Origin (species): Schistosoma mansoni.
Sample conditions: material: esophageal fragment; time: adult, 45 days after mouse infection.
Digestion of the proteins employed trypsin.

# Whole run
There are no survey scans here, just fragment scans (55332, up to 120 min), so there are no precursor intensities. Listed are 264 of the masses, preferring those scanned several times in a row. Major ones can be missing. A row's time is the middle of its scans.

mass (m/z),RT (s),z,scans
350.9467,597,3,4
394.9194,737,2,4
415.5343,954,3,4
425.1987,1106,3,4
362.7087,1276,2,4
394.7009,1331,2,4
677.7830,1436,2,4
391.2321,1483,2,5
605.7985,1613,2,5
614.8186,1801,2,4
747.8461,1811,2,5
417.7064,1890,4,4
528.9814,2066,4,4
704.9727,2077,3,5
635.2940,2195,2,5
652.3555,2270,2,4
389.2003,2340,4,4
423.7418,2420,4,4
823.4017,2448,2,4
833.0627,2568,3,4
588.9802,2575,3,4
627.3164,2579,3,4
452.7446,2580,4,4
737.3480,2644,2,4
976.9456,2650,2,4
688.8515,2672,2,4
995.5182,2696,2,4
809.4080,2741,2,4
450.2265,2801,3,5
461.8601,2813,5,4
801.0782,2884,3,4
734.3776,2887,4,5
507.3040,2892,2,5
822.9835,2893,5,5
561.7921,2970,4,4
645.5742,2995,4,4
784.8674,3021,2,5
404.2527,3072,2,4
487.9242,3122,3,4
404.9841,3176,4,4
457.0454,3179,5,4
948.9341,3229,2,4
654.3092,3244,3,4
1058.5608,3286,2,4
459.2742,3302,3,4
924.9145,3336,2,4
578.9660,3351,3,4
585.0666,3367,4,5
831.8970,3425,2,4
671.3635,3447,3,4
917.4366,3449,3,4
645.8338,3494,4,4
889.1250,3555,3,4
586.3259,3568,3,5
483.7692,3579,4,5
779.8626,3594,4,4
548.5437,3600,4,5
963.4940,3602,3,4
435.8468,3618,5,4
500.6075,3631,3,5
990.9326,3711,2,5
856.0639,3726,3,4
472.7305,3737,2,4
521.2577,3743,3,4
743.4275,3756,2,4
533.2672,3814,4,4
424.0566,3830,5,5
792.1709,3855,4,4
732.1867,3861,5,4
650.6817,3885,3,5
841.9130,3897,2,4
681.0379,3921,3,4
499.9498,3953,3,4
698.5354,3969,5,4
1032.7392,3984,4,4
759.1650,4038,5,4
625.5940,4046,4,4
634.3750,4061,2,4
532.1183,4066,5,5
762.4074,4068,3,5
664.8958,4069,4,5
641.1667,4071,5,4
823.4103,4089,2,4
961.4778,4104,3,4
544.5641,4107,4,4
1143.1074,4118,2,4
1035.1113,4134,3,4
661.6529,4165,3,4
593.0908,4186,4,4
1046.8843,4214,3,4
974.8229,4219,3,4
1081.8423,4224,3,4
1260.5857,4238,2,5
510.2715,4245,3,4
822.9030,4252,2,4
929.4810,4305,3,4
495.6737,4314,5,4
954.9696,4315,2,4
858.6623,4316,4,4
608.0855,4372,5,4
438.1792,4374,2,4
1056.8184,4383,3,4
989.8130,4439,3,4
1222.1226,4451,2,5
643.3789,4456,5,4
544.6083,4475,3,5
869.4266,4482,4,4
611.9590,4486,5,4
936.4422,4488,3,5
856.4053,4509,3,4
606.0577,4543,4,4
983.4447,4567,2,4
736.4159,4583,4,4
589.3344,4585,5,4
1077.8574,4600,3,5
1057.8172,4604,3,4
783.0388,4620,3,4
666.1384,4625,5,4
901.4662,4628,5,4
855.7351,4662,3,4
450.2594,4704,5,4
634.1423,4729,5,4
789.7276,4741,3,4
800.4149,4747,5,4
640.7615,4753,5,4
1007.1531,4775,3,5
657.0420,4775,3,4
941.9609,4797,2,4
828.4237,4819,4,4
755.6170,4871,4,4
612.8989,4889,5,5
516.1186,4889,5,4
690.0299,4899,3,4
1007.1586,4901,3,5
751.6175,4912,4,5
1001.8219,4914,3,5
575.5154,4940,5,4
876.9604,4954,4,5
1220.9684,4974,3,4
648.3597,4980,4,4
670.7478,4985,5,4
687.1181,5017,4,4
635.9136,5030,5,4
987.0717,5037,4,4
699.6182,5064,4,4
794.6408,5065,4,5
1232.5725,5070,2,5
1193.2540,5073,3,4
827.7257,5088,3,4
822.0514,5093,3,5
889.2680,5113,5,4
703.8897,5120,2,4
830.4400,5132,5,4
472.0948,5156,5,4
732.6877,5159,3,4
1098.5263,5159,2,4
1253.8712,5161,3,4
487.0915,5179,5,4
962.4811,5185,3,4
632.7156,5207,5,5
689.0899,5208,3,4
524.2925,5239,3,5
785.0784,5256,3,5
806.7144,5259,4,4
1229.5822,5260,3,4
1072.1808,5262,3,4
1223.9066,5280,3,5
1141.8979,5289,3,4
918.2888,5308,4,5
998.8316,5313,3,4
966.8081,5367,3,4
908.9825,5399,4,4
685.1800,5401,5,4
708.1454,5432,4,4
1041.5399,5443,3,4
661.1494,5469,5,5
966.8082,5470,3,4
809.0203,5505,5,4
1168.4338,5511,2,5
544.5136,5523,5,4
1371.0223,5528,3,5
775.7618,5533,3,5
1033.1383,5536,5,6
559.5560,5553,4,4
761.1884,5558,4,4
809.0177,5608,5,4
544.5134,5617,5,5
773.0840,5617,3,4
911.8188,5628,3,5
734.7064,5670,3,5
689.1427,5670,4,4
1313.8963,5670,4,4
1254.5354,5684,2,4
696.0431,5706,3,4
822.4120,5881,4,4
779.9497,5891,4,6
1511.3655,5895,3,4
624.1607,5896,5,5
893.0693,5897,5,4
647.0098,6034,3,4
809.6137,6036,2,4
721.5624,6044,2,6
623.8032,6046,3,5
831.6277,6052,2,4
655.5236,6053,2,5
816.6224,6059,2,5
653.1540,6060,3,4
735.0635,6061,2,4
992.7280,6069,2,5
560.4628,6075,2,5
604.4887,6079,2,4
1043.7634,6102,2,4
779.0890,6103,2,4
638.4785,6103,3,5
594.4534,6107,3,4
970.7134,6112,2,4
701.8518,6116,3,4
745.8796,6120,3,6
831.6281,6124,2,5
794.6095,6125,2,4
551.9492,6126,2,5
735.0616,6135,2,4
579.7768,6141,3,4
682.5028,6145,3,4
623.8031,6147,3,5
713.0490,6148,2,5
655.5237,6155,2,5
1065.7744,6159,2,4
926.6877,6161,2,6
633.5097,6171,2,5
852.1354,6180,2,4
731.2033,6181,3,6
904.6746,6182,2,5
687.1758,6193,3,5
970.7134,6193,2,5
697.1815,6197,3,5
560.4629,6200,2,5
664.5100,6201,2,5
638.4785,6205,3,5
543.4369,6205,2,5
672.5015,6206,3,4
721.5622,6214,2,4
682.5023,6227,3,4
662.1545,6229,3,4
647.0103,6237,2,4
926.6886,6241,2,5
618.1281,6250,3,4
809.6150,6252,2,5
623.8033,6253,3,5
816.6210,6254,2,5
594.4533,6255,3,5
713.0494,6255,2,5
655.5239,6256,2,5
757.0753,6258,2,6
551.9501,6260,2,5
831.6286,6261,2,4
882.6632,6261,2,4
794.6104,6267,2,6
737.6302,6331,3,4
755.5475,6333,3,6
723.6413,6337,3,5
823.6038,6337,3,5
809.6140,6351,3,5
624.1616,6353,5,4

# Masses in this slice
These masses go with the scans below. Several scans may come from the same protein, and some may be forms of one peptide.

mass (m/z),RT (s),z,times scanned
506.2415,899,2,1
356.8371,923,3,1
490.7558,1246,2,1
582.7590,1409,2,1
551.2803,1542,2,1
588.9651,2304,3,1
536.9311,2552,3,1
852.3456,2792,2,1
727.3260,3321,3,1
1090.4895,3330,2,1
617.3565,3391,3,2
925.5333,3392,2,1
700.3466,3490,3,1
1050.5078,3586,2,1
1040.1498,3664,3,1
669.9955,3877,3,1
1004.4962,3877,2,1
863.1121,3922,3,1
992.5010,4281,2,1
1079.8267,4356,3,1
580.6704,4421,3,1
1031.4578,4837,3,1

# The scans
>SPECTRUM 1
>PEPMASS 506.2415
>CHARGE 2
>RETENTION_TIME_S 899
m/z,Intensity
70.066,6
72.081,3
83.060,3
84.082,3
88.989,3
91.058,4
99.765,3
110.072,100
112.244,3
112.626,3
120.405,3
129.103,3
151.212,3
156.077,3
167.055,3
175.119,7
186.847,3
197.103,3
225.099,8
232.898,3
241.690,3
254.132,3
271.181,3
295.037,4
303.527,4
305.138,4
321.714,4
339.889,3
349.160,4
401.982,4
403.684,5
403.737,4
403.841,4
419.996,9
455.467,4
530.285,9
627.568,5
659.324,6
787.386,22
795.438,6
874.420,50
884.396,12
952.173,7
Hits:
- HSQEAFHR (near certain, 99%)
Source protein: Antigenic integral membrane glycoprotein (P23126)
Assignments: 110.072 imm. H, 874.420 y7, 787.386 y6, 530.285 y4, 225.099 b2, 175.119 y1, 659.324 y5, 197.103 a2

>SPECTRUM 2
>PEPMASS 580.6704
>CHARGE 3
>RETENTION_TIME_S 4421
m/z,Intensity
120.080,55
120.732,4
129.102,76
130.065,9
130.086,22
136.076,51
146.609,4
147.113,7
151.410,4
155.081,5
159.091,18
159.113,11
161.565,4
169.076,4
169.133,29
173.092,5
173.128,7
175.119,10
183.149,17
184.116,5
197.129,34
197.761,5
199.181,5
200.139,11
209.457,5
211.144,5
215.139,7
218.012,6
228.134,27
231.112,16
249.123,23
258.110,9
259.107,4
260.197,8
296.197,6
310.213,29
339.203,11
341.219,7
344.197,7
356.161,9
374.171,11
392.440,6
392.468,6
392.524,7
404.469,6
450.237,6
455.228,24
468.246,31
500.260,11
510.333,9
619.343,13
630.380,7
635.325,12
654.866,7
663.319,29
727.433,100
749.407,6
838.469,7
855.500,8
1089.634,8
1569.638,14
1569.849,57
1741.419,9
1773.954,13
Hits:
- EFPVLLSVQPLQEIK (very likely, 90%)
Source protein: non-specific serine/threonine protein kinase (A0A5K4ELN3)
Assignments: 727.433 y6, 129.102 y1-H2O, 120.080 imm. F, 468.246 internal PLQE, 310.213 internal PVL, 455.228 b4-H2O, 249.123 a2, 130.086 y1-NH3, 374.171 b3, 339.203 internal QPL, 356.161 b3-H2O, 855.500 y7, 260.197 y2, 838.469 y7-NH3, 147.113 y1, 344.197 internal FPV, 630.380 y5, 259.107 b2-H2O
Further peaks fit a co-eluting peptide: SRQQYIINILSAAKIPFEVK, 4+, precursor 580.33. Ions: 500.260 b4, 619.343 y5, 663.319 b5, 1089.634 y10

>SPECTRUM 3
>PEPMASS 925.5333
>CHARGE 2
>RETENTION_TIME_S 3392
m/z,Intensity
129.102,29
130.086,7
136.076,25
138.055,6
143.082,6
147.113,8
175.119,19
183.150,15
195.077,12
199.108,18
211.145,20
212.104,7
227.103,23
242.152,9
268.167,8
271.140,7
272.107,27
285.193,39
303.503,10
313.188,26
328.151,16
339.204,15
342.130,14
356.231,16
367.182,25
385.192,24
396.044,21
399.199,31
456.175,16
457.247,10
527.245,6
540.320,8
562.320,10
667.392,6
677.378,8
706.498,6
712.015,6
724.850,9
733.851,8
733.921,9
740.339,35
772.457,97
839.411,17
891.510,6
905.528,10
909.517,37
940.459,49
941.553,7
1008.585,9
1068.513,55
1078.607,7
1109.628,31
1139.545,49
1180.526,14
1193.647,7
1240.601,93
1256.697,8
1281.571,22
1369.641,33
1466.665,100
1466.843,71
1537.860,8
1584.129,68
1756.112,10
Hits:
- AAGLAPLFTVHPISQTVK (near certain, 99%)
Source protein: non-specific serine/threonine protein kinase (A0A5K4ELN3)
Assignments: 772.457 y7, 1466.843 y13, 285.193 a4, 909.517 y8, 1109.628 y10, 129.102 y1-H2O, 313.188 b4, 339.204 internal GLAP, 562.320 y5, 1008.585 y9, 242.152 internal AGL, 733.921 y13++, 1256.697 y11, 147.113 y1, 1078.607 b11, 941.553 b10, 130.086 y1-NH3, 143.082 b2, 891.510 y8-H2O

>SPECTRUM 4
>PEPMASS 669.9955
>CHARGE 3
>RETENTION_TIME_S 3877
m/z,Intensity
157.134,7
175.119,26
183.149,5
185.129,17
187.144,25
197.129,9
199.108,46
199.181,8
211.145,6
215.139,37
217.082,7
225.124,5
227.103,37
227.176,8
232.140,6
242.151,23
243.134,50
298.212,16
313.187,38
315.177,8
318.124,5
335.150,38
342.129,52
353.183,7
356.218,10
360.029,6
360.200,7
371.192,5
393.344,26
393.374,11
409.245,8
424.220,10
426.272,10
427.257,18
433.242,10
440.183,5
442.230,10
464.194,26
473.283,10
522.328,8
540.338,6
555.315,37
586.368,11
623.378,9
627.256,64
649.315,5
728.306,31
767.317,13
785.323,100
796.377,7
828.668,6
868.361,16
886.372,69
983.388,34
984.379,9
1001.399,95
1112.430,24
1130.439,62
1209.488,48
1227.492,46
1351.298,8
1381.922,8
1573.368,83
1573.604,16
Hits:
- LELQALLPEDTGTYEC(+57.02)R (near certain, 98%)
Source protein: non-specific serine/threonine protein kinase (A0A5K4ELN3)
Assignments: 785.323 y6, 1001.399 y8, 886.372 y7, 627.256 y4, 1130.439 y9, 342.129 internal PED, 243.134 b2, 1209.488 y10-H2O, 199.108 internal PE-CO, 1227.492 y10, 335.150 y2, 313.187 internal LQA, 227.103 internal PE, 215.139 a2, 555.315 b5, 983.388 y8-H2O, 728.306 y5, 464.194 y3, 175.119 y1, 1112.430 y9-H2O, 242.151 internal LQ, 185.129 internal AL, 298.212 internal ALL, 868.361 y7-H2O, 767.317 y6-H2O, 442.230 internal ELQA, 426.272 internal LQAL, 356.218 b3, 984.379 y8-NH3, 199.181 internal LL-CO, 227.176 internal LL, 157.134 internal AL-CO, 217.082 internal DT, 353.183 internal ELQ-H2O, 211.145 internal LP, 371.192 internal ELQ, 225.124 b2-H2O, 183.149 internal LP-CO, 318.124 y2-NH3

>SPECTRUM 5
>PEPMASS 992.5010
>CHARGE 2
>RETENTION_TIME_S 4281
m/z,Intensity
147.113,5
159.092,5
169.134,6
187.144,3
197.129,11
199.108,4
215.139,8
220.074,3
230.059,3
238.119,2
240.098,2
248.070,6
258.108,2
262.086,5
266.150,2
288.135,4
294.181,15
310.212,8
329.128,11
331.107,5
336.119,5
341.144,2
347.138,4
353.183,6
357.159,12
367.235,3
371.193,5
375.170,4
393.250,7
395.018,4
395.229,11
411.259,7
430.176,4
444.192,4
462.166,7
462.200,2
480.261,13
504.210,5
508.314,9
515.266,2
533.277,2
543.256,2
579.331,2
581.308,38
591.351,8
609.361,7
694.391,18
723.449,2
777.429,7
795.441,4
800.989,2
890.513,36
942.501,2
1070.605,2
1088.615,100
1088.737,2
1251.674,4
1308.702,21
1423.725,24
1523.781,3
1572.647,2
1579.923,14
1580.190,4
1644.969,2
Hits:
- LTC(+57.02)SVDGYPTPVITWFK (near certain, 99%)
Source protein: non-specific serine/threonine protein kinase (A0A5K4ELN3)
Assignments: 1088.615 y9, 581.308 y4, 890.513 y7, 1423.725 y12, 1308.702 y11, 694.391 y5, 294.181 y2, 480.261 y3, 357.159 b3-H2O, 197.129 b2-H2O, 395.229 internal PTPV, 329.128 internal C(+57.02)SV-H2O, 508.314 internal PTPVI, 215.139 b2, 310.212 internal PVI, 609.361 internal PTPVIT, 462.166 internal C(+57.02)SVD, 411.259 internal TPVI, 248.070 internal C(+57.02)S, 159.092 imm. W, 262.086 internal TC(+57.02), 147.113 y1, 336.119 internal DGY, 199.108 internal PT, 1251.674 y10, 288.135 internal TW, 444.192 b4-H2O, 375.170 b3, 347.138 internal C(+57.02)SV, 220.074 internal C(+57.02)S-CO, 187.144 a2, 230.059 internal C(+57.02)S-H2O, 1070.605 y9-H2O, 462.200 b4, 543.256 b5-H2O

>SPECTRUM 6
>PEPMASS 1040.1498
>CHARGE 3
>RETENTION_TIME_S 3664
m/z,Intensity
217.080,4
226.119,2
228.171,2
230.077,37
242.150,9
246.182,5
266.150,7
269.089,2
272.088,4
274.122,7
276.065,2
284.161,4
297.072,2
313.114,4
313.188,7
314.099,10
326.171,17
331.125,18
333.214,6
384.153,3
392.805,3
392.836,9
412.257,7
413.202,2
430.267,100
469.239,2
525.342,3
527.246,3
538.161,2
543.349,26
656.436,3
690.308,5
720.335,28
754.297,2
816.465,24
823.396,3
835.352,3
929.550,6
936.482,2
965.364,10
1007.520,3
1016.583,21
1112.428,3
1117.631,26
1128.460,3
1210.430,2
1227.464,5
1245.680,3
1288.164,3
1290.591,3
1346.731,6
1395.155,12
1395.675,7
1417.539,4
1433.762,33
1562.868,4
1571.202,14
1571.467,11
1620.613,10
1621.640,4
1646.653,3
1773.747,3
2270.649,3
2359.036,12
Hits:
- NDTPLDSNYC(+57.02)DFDKSTQTSIC(+57.02)ILPSVK (near certain, 99%)
Source protein: non-specific serine/threonine protein kinase (A0A5K4ELN3)
Assignments: 430.267 y4, 230.077 b2, 1433.762 y13, 543.349 y5, 1117.631 y10, 816.465 y7, 1016.583 y9, 331.125 b3, 326.171 internal PLD, 314.099 b3-NH3, 266.150 internal PSV-H2O, 412.257 y4-H2O, 274.122 internal IC(+57.02), 333.214 y3, 1346.731 y12, 929.550 y8, 246.182 y2, 690.308 internal PLDSNY, 217.080 internal DT, 284.161 internal PSV, 313.114 b3-H2O, 1245.680 y11, 525.342 y5-H2O, 527.246 internal PLDSN, 656.436 y6, 228.171 y2-H2O, 413.202 internal PLDS, 276.065 internal C(+57.02)D, 538.161 internal C(+57.02)DFD

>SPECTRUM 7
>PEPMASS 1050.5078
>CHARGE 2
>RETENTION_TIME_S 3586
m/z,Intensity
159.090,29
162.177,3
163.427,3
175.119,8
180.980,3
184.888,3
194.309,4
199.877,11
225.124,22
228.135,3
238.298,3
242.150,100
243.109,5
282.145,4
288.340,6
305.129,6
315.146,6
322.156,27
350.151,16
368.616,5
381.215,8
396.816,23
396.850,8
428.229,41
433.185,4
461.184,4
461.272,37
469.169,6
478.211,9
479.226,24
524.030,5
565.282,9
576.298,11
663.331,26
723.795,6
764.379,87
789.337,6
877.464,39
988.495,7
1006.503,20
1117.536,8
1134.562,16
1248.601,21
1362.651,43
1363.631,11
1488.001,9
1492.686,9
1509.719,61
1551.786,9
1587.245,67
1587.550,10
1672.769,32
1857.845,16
Hits:
- IQWYFNNQEITSN(+0.98)SNIK (near certain, 98%)
Source protein: non-specific serine/threonine protein kinase (A0A5K4ELN3)
Assignments: 242.150 b2, 764.379 y7, 1509.719 y13, 1362.651 y12, 428.229 b3, 877.464 y8, 461.272 y4, 1672.769 y14, 159.090 imm. W, 322.156 internal WY-CO, 663.331 y6, 225.124 b2-NH3, 1248.601 y11, 1006.503 y9, 350.151 internal WY, 1134.562 y10, 576.298 y5, 1492.686 y13-NH3, 478.211 internal QWY, 1117.536 y10-NH3, 988.495 y9-H2O, 315.146 internal QW, 243.109 internal NQ, 228.135 internal NI

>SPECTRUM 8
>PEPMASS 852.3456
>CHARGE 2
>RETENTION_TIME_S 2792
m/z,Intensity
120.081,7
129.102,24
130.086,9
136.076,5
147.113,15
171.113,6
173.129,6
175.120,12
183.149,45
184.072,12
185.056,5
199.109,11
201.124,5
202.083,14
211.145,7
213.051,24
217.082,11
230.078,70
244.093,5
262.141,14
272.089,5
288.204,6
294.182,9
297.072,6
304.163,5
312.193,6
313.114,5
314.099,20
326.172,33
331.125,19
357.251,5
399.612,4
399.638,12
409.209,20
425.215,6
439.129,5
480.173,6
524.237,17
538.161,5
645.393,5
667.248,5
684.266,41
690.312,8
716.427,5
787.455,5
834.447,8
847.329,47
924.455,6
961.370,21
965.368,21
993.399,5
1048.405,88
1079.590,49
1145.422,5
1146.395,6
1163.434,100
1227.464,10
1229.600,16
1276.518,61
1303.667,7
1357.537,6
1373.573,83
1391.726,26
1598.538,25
Hits:
- NDTPLDSNYC(+57.02)DFDK (near certain, 99%)
Source protein: non-specific serine/threonine protein kinase (A0A5K4ELN3)
Assignments: 1163.434 y9, 1048.405 y8, 1373.573 y11, 230.078 b2, 1276.518 y10, 847.329 y6, 183.149 internal PL-CO, 684.266 y5, 326.172 internal PLD, 213.051 b2-NH3, 129.102 y1-H2O, 961.370 y7, 314.099 b3-NH3, 409.209 y3, 331.125 b3, 524.237 y4, 147.113 y1, 202.083 a2, 262.141 y2, 199.109 internal TP, 217.082 internal DT, 130.086 y1-NH3, 294.182 internal TPL-H2O, 690.312 internal PLDSNY, 120.081 imm. F, 211.145 internal PL, 480.173 internal DSNY, 171.113 internal TP-CO, 312.193 internal TPL, 538.161 internal C(+57.02)DFD, 136.076 imm. Y, 313.114 b3-H2O, 439.129 internal YC(+57.02)D, 1145.422 y9-H2O

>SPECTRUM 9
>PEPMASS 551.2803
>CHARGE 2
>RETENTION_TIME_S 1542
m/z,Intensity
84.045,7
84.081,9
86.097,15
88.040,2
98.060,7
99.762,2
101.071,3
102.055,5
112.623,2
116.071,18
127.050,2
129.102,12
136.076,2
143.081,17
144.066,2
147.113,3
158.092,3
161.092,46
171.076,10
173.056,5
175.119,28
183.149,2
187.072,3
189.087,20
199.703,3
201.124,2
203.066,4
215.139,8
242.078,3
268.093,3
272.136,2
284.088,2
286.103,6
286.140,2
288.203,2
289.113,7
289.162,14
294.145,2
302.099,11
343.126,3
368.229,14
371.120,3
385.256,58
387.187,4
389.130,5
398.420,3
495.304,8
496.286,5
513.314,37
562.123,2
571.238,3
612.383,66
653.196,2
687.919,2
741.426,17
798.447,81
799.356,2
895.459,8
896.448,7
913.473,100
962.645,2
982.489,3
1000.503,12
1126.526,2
Hits:
- TSN(+0.98)GEVQPIR (near certain, 99%)
Source protein: non-specific serine/threonine protein kinase (A0A5K4ELN3)
Assignments: 913.473 y8, 798.447 y7, 612.383 y5, 385.256 y3, 161.092 a2, 513.314 y4, 175.119 y1, 189.087 b2, 741.426 y6, 86.097 imm. L/I, 368.229 y3-NH3, 1000.503 y9, 302.099 internal N(+0.98)GE, 171.076 b2-H2O, 495.304 y4-H2O, 895.459 y8-H2O, 84.045 imm. E-H2O, 896.448 y8-NH3, 286.103 b3-H2O, 496.286 y4-NH3, 102.055 imm. E, 389.130 internal SN(+0.98)GE, 173.056 internal N(+0.98)G, 203.066 internal SN(+0.98), 187.072 internal GE, 982.489 y9-H2O, 158.092 y1-NH3, 571.238 b6-H2O, 101.071 imm. Q, 343.126 b4-H2O, 284.088 internal N(+0.98)GE-H2O, 286.140 internal GEV, 288.203 y2

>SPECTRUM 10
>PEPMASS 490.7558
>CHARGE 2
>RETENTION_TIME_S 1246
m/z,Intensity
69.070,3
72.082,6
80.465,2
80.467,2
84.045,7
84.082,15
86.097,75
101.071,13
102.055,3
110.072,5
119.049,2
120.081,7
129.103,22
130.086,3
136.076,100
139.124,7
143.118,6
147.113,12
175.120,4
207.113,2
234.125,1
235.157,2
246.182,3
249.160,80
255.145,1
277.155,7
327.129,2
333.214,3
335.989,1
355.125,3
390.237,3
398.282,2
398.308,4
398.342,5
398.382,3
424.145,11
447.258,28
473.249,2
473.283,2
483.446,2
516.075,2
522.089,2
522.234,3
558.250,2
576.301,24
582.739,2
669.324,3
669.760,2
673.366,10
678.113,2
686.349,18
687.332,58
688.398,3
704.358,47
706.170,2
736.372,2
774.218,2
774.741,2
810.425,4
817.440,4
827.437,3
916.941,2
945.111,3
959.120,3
Hits:
- YIQEGGSVK (near certain, 99%)
Source protein: non-specific serine/threonine protein kinase (A0A5K4ELN3)
Assignments: 136.076 imm. Y, 249.160 a2, 86.097 imm. L/I, 687.332 y7-NH3, 704.358 y7, 447.258 y5, 576.301 y6, 129.103 y1-H2O, 686.349 y7-H2O, 84.082 imm. K-NH3, 101.071 imm. Q, 147.113 y1, 277.155 b2, 84.045 imm. E-H2O, 72.082 imm. V, 817.440 y8, 333.214 y3, 102.055 imm. E, 246.182 y2, 130.086 y1-NH3, 390.237 y4

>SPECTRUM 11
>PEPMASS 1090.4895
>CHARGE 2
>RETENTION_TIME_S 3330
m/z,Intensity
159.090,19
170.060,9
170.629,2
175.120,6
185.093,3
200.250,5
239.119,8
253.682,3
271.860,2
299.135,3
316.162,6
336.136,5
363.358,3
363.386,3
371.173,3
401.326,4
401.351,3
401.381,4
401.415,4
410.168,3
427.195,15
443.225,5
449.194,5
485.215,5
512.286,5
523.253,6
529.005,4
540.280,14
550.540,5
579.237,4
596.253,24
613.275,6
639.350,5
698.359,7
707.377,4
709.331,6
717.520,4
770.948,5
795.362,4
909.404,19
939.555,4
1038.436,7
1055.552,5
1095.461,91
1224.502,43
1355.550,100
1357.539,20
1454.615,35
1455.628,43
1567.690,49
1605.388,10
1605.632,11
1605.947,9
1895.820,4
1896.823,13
Hits:
- WPSNQLVMEGENAQFNC(+57.02)R (near certain, 99%)
Source protein: non-specific serine/threonine protein kinase (A0A5K4ELN3)
Assignments: 1355.550 y11, 1095.461 y9, 1567.690 y13, 1224.502 y10, 1455.628 y12 isotope, 1454.615 y12, 596.253 y4, 159.090 imm. W, 909.404 y7, 427.195 internal PSNQ, 540.280 internal PSNQL, 1896.823 y16, 1038.436 y8, 175.120 y1, 613.275 b5, 709.331 b6-NH3, 449.194 y3, 485.215 b4, 639.350 internal PSNQLV, 443.225 internal SNQL, 795.362 y6, 579.237 y4-NH3, 371.173 b3, 299.135 internal PSN, 185.093 internal PS

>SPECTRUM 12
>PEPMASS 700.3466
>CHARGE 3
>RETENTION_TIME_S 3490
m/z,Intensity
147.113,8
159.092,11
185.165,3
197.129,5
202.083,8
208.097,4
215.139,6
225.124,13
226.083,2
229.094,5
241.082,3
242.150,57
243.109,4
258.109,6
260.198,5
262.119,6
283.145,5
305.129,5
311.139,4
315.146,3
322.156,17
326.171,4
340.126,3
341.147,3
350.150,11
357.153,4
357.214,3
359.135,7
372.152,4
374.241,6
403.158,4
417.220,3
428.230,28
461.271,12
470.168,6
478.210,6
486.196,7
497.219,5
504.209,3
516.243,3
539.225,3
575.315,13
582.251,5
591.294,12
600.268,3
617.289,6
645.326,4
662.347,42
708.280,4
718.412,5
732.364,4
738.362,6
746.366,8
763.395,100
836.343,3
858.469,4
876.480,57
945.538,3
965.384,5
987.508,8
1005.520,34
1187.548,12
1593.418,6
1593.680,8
Compared with scan 7, this peptide measures about 0.98 Da lighter. Recurring here: scan 7's b2, b3 and y4. Shifted by that mass: scan 7's y5 to 575.315, y6 to 662.347, y7 to 763.395, y8 to 876.480, y9 to 1005.520.
Hits:
- IQWYFNNQEITSNSNIK (near certain, 99%)
Source protein: non-specific serine/threonine protein kinase (A0A5K4ELN3)
Assignments: 763.395 y7, 876.480 y8, 242.150 b2, 662.347 y6, 1005.520 y9, 428.230 b3, 322.156 internal WY-CO, 225.124 b2-NH3, 575.315 y5, 461.271 y4, 591.294 b4, 350.150 internal WY, 159.092 imm. W, 987.508 y9-H2O, 202.083 internal SN, 147.113 y1, 746.366 y7-NH3, 486.196 internal NNQE, 374.241 y3, 215.139 internal IT, 262.119 internal FN, 258.109 internal QE, 738.362 b5, 478.210 internal QWY, 283.145 internal YF-CO, 497.219 internal WYF, 197.129 internal IT-H2O, 229.094 internal NN, 260.198 y2, 645.326 y6-NH3, 372.152 internal NQE, 243.109 internal NQ, 357.153 internal NNQ, 403.158 internal SNSN, 311.139 internal YF, 858.469 y8-H2O, 539.225 internal YFNN, 315.146 internal QW, 357.214 y3-NH3

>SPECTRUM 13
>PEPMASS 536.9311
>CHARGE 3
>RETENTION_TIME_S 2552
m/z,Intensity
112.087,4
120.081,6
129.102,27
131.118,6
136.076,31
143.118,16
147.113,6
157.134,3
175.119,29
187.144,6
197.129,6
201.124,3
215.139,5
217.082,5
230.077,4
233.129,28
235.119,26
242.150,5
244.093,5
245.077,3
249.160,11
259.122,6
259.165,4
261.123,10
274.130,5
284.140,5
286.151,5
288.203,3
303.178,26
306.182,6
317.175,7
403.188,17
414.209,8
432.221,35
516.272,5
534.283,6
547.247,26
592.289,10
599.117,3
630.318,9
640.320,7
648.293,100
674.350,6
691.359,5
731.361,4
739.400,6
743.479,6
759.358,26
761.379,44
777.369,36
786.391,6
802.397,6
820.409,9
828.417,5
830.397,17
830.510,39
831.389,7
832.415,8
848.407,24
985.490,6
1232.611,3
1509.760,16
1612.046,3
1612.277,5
Hits:
- HPWLNEAITDEQR (near certain, 99%)
Source protein: non-specific serine/threonine protein kinase (A0A5K4ELN3)
Assignments: 648.293 y5, 761.379 y6, 777.369 b6, 432.221 y3, 175.119 y1, 547.247 y4, 303.178 y2, 235.119 b2, 759.358 b6-H2O, 848.407 b7, 403.188 b3-H2O, 830.397 b7-H2O, 820.409 a7, 630.318 b5-H2O, 414.209 y3-H2O, 832.415 y7, 197.129 internal IT-H2O, 187.144 internal IT-CO, 534.283 b4, 286.151 y2-NH3, 215.139 internal IT, 217.082 internal TD, 516.272 b4-H2O, 244.093 internal NE, 274.130 y4++, 284.140 internal PW, 112.087 imm. R-NH3, 245.077 internal DE

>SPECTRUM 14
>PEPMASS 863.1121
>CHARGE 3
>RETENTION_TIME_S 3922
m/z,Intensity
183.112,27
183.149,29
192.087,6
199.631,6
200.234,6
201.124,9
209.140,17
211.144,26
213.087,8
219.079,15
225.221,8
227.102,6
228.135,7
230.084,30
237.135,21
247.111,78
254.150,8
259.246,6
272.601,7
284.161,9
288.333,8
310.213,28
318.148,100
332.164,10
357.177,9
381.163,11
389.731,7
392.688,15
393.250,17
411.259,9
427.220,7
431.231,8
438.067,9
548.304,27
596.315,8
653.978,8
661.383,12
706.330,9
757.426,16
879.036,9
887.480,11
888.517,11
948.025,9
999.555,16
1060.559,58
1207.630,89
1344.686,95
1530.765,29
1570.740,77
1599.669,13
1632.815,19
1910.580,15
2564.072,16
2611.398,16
Hits:
- VM(+15.99)ALSEPIVTWHFGDVQLSQSVK (very likely, 90%)
Source protein: non-specific serine/threonine protein kinase (A0A5K4ELN3)
Assignments: 318.148 b3, 1344.686 y12, 1207.630 y11, 247.111 b2, 1060.559 y10, 183.149 internal PI-CO, 1530.765 y13, 310.213 internal PIV, 183.112 b2-CH4SO, 548.304 y5, 211.144 internal PI, 219.079 internal M(+15.99)A, 661.383 y6, 888.517 y8, 332.164 internal M(+15.99)AL, 201.124 internal LS, 411.259 internal PIVT, 254.150 b3-CH4SO, 431.231 b4, 228.135 internal VQ, 427.220 internal LSEP, 227.102 internal EP

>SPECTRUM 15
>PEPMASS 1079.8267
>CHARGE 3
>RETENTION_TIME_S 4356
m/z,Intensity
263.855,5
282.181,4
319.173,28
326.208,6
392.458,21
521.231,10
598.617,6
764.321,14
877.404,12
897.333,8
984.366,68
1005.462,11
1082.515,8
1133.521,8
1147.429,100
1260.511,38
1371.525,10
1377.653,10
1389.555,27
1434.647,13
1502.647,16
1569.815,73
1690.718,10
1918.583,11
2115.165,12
Hits:
- KGDGNYEIQQMLGITSLEIYSC(+57.02)SESDSGR (near certain, 99%)
Source protein: non-specific serine/threonine protein kinase (A0A5K4ELN3)
Assignments: 1147.429 y10, 984.366 y9, 1260.511 y11, 319.173 y3, 1389.555 y12, 1502.647 y13, 764.321 b7, 877.404 b8, 1005.462 b9, 1690.718 y15, 521.231 y5, 1377.653 b12, 897.333 y8, 1133.521 b10

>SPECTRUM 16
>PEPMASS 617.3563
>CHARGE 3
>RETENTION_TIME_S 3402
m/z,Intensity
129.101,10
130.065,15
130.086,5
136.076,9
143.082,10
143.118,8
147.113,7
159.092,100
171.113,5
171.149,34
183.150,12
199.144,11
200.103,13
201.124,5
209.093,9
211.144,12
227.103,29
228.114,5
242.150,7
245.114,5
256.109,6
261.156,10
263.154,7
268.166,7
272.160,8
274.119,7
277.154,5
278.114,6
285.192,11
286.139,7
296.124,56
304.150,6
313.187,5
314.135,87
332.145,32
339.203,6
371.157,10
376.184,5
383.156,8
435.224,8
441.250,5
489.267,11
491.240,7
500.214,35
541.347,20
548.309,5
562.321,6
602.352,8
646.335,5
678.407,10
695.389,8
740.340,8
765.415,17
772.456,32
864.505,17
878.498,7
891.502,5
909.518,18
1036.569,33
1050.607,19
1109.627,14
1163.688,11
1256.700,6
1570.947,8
Same neutral mass as scan 3, at another charge and at about the same time. Recurring here: that scan's b2, b4, y1, y5, y7, y8, y10 and y11.
Hits:
- AAGLAPLFTVHPISQTVK (very likely, 90%)
Source protein: non-specific serine/threonine protein kinase (A0A5K4ELN3)
Assignments: 772.456 y7, 909.518 y8, 1109.627 y10, 200.103 b3, 285.192 a4, 129.101 y1-H2O, 143.082 b2, 147.113 y1, 1256.700 y11, 562.321 y5, 891.502 y8-H2O, 313.187 b4, 130.086 y1-NH3
Further peaks fit a co-eluting peptide: VVSALYILDNK, 2+, precursor 617.86. Ions: 199.144 b2, 261.156 y2, 376.184 y3, 489.267 y4, 602.352 y5, 765.415 y6, 878.498 y7, 1036.569 y9

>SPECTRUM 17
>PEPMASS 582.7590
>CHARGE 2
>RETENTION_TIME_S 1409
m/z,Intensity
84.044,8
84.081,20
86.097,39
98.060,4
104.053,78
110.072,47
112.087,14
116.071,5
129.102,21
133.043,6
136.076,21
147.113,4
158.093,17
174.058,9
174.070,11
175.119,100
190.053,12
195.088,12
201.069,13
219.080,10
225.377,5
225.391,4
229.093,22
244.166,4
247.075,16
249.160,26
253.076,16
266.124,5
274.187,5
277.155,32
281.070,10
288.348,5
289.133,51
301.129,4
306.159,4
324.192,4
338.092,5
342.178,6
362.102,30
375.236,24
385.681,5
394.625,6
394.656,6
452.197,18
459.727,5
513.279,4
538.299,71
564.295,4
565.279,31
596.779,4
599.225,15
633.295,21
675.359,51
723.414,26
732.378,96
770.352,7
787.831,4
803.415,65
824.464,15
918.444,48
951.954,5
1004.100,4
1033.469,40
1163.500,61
Hits:
- MDDAGHYTVR (near certain, 99%)
Source protein: non-specific serine/threonine protein kinase (A0A5K4ELN3)
Assignments: 175.119 y1, 732.378 y6, 104.053 imm. M, 538.299 y4, 803.415 y7, 675.359 y5, 918.444 y8, 110.072 imm. H, 1033.469 y9, 362.102 b3, 375.236 y3, 136.076 imm. Y, 158.093 y1-NH3, 247.075 b2, 112.087 imm. R-NH3, 195.088 internal GH, 219.080 a2, 274.187 y2, 266.124 internal AGH, 459.727 y8++, 301.129 internal HY

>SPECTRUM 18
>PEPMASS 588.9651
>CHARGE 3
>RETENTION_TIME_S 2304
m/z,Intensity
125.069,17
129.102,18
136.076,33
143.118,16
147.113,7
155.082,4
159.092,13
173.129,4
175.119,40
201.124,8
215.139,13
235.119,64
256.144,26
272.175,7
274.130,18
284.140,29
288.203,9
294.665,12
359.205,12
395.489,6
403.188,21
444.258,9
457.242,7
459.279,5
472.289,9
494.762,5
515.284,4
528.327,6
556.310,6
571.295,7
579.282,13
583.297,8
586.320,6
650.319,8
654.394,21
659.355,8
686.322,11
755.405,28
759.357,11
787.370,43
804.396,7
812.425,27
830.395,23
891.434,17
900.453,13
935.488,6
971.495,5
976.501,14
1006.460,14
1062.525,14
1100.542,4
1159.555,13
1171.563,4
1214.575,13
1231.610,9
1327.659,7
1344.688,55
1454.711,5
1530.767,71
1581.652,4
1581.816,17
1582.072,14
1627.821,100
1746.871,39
Relative to scan 13, the neutral mass is about 156.10 Da heavier. Shared peaks include scan 13's b2 and y1. Shifted by that mass: scan 13's y2 to 459.279 (y3 here), y5 to 804.396 (y6 here).
Hits:
- HPWLNEAITDEQRR (near certain, 99%)
Source protein: non-specific serine/threonine protein kinase (A0A5K4ELN3)
Assignments: 1627.821 y13, 1530.767 y12, 235.119 b2, 1344.688 y11, 787.370 y6-NH3, 175.119 y1, 284.140 internal PW, 256.144 internal PW-CO, 830.395 b7-H2O, 403.188 b3-H2O, 1214.575 y10-NH3, 1159.555 b10-H2O, 159.092 imm. W, 900.453 y7-NH3, 215.139 internal IT, 294.665 y4++, 686.322 y5-NH3, 759.357 b6-H2O, 1231.610 y10, 1327.659 y11-NH3, 571.295 y4-NH3, 804.396 y6, 494.762 y8++, 971.495 y8-NH3, 459.279 y3, 1100.542 y9-NH3
Further peaks fit a co-eluting peptide: DNKVVVPPDYGNTATKPIPATR, 4+, precursor 589.07. Ions: 444.258 y4, 457.242 b4, 556.310 b5, 654.394 y6

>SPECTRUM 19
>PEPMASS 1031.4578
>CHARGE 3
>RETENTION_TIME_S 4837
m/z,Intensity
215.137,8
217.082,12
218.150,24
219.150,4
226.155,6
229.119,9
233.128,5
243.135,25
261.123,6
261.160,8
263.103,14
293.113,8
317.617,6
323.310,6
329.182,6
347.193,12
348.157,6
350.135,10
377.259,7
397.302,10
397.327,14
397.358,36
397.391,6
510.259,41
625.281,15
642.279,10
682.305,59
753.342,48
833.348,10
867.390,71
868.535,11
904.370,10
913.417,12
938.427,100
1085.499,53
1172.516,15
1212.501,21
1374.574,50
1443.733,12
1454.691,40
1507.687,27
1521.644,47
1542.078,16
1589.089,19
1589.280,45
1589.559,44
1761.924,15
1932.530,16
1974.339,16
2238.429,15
Hits:
- ITTSEDGEFSYLEVFDSSFANAGDYEAK (near certain, 99%)
Source protein: non-specific serine/threonine protein kinase (A0A5K4ELN3)
Assignments: 938.427 y9, 867.390 y8, 682.305 y6, 1085.499 y10, 1374.574 y13, 753.342 y7, 1521.644 y14, 510.259 y4, 243.135 internal LE, 218.150 y2, 1212.501 b11-H2O, 625.281 y5, 1172.516 y11, 263.103 internal FD, 217.082 internal SE, 347.193 y3, 833.348 b8, 350.135 internal FDS, 229.119 internal EV, 215.137 b2, 293.113 internal YE, 329.182 y3-H2O

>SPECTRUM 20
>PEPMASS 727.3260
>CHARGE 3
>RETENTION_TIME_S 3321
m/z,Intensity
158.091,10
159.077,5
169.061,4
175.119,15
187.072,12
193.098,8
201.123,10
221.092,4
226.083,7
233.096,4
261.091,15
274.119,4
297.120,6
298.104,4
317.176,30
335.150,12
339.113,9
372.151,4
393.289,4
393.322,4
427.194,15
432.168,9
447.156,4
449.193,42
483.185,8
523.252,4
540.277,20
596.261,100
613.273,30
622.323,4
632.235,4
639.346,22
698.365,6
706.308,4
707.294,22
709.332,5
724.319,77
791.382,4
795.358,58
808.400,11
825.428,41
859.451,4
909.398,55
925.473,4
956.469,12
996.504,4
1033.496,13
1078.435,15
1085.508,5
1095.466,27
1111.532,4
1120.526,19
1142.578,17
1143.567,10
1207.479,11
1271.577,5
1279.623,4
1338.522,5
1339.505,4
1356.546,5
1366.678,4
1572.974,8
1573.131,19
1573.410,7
Same neutral mass as scan 11, in a different charge state and at about the same time. Recurring here: scan 11's b5, y1, y3, y4, y6, y7 and y9.
Hits:
- WPSNQLVMEGENAQFNC(+57.02)R (near certain, 99%)
Source protein: non-specific serine/threonine protein kinase (A0A5K4ELN3)
Assignments: 596.261 y4, 724.319 y5, 795.358 y6, 909.398 y7, 449.193 y3, 825.428 b7, 613.273 b5, 1095.466 y9, 707.294 y5-NH3, 639.346 internal PSNQLV, 540.277 internal PSNQL, 427.194 internal PSNQ, 1078.435 y9-NH3, 175.119 y1, 261.091 internal ME, 335.150 y2, 187.072 internal EG, 956.469 b8, 808.400 b7-NH3, 1207.479 y10-NH3, 158.091 y1-NH3, 432.168 y3-NH3, 709.332 b6-NH3, 159.077 internal EG-CO, 1085.508 b9, 1338.522 y11-NH3, 1271.577 b11, 233.096 internal ME-CO, 372.151 internal GENA, 169.061 internal EG-H2O, 447.156 internal MEGE

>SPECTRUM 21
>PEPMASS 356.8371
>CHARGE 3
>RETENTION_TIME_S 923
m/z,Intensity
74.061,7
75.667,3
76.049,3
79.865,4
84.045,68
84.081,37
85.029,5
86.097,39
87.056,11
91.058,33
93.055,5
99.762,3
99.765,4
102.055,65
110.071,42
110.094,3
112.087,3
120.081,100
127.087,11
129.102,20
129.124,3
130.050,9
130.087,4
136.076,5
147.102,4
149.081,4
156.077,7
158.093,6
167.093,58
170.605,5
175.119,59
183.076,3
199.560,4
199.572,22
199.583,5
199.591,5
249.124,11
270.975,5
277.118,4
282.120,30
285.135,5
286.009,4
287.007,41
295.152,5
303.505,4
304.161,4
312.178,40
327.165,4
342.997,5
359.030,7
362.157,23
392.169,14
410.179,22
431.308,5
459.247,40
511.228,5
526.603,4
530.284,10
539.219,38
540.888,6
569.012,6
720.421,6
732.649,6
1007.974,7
Hits:
- H(+57.02)SQEAFHR (toss-up, 40%)
- (+57.02)-HSQEAFHR (long shot, 25%)
- none of these (long shot, 35%)
Source protein: Antigenic integral membrane glycoprotein (P23126), if the peptide is right
Assignments (best match): 120.081 imm. F, 84.045 imm. E-H2O, 102.055 imm. E, 175.119 y1, 167.093 a1, 110.071 imm. H, 312.178 y2, 459.247 y3, 539.219 b4, 282.120 b2, 410.179 b3, 392.169 b3-H2O, 530.284 y4, 158.093 y1-NH3, 285.135 internal FH, 295.152 y2-NH3, 511.228 a4, 112.087 imm. R-NH3

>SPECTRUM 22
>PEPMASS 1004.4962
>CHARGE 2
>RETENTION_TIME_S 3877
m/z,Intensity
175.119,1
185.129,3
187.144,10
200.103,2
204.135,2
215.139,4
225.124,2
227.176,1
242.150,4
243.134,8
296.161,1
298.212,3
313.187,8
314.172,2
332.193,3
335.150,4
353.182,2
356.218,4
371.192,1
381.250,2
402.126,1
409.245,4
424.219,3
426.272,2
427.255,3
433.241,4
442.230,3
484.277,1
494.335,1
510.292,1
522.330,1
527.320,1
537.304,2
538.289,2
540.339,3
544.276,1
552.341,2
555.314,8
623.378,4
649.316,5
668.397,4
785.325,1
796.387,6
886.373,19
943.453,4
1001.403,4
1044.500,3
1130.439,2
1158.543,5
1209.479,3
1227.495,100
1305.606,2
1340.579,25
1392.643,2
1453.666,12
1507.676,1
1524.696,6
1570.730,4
The same neutral mass as scan 4, in a different charge state and at about the same time. The peaks in common include scan 4's b5, y1, y2, y6, y7, y8, y9 and y10.
Hits:
- LELQALLPEDTGTYEC(+57.02)R (very likely, 90%)
Source protein: non-specific serine/threonine protein kinase (A0A5K4ELN3)
Assignments: 1227.495 y10, 1340.579 y11, 886.373 y7, 1453.666 y12, 243.134 b2, 313.187 internal LQA, 555.314 b5, 1524.696 y13, 215.139 a2, 242.150 internal LQ, 668.397 b6, 1001.403 y8, 335.150 y2, 356.218 b3, 298.212 internal ALL, 1209.479 y10-H2O, 442.230 internal ELQA, 185.129 internal AL, 538.289 b5-NH3, 353.182 internal ELQ-H2O, 426.272 internal LQAL, 1130.439 y9, 225.124 b2-H2O, 537.304 b5-H2O, 200.103 internal QA, 175.119 y1, 484.277 b4, 527.320 a5, 1507.676 y13-NH3, 227.176 internal LL, 785.325 y6, 371.192 internal ELQ

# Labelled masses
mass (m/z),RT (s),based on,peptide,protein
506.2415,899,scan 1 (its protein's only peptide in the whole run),HSQEAFHR,Antigenic integral membrane glycoprotein (P23126) (rests on one peptide)
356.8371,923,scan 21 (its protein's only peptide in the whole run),H(+57.02)SQEAFHR (only a guess),"Antigenic integral membrane glycoprotein (P23126), if the peptide is right (rests on one peptide)"
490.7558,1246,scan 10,YIQEGGSVK,non-specific serine/threonine protein kinase (A0A5K4ELN3)
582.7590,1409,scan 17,MDDAGHYTVR,non-specific serine/threonine protein kinase (A0A5K4ELN3)
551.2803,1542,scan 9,TSN(+0.98)GEVQPIR,non-specific serine/threonine protein kinase (A0A5K4ELN3)
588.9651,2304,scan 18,HPWLNEAITDEQRR,non-specific serine/threonine protein kinase (A0A5K4ELN3)
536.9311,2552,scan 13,HPWLNEAITDEQR,non-specific serine/threonine protein kinase (A0A5K4ELN3)
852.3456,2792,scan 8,NDTPLDSNYC(+57.02)DFDK,non-specific serine/threonine protein kinase (A0A5K4ELN3)
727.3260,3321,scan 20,WPSNQLVMEGENAQFNC(+57.02)R,non-specific serine/threonine protein kinase (A0A5K4ELN3)
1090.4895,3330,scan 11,WPSNQLVMEGENAQFNC(+57.02)R,non-specific serine/threonine protein kinase (A0A5K4ELN3)
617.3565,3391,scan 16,AAGLAPLFTVHPISQTVK,non-specific serine/threonine protein kinase (A0A5K4ELN3)
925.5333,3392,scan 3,AAGLAPLFTVHPISQTVK,non-specific serine/threonine protein kinase (A0A5K4ELN3)
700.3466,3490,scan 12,IQWYFNNQEITSNSNIK,non-specific serine/threonine protein kinase (A0A5K4ELN3)
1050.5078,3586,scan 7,IQWYFNNQEITSN(+0.98)SNIK,non-specific serine/threonine protein kinase (A0A5K4ELN3)
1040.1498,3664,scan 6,NDTPLDSNYC(+57.02)DFDKSTQTSIC(+57.02)ILPSVK,non-specific serine/threonine protein kinase (A0A5K4ELN3)
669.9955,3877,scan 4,LELQALLPEDTGTYEC(+57.02)R,non-specific serine/threonine protein kinase (A0A5K4ELN3)
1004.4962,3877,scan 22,LELQALLPEDTGTYEC(+57.02)R,non-specific serine/threonine protein kinase (A0A5K4ELN3)
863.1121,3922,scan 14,VM(+15.99)ALSEPIVTWHFGDVQLSQSVK,non-specific serine/threonine protein kinase (A0A5K4ELN3)
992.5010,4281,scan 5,LTC(+57.02)SVDGYPTPVITWFK,non-specific serine/threonine protein kinase (A0A5K4ELN3)
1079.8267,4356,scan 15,KGDGNYEIQQMLGITSLEIYSC(+57.02)SESDSGR,non-specific serine/threonine protein kinase (A0A5K4ELN3)
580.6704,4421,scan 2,EFPVLLSVQPLQEIK,non-specific serine/threonine protein kinase (A0A5K4ELN3)
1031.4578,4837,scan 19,ITTSEDGEFSYLEVFDSSFANAGDYEAK,non-specific serine/threonine protein kinase (A0A5K4ELN3)

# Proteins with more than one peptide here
- Scans 2, 3, 4, 5, 6, 7, 8, 9, 10, 11, 12, 13, 14, 15, 16, 17, 18, 19, 20 and 22: 16 peptides of non-specific serine/threonine protein kinase (A0A5K4ELN3). These scans cover residues 5676-5689, 5753-5793, 5812-5821, 5830-5844, 5881-5906, 5913-5941, 6042-6051, 6088-6132, 6186-6203, 6246-6262 and 6324-6350 of its 6393 residues.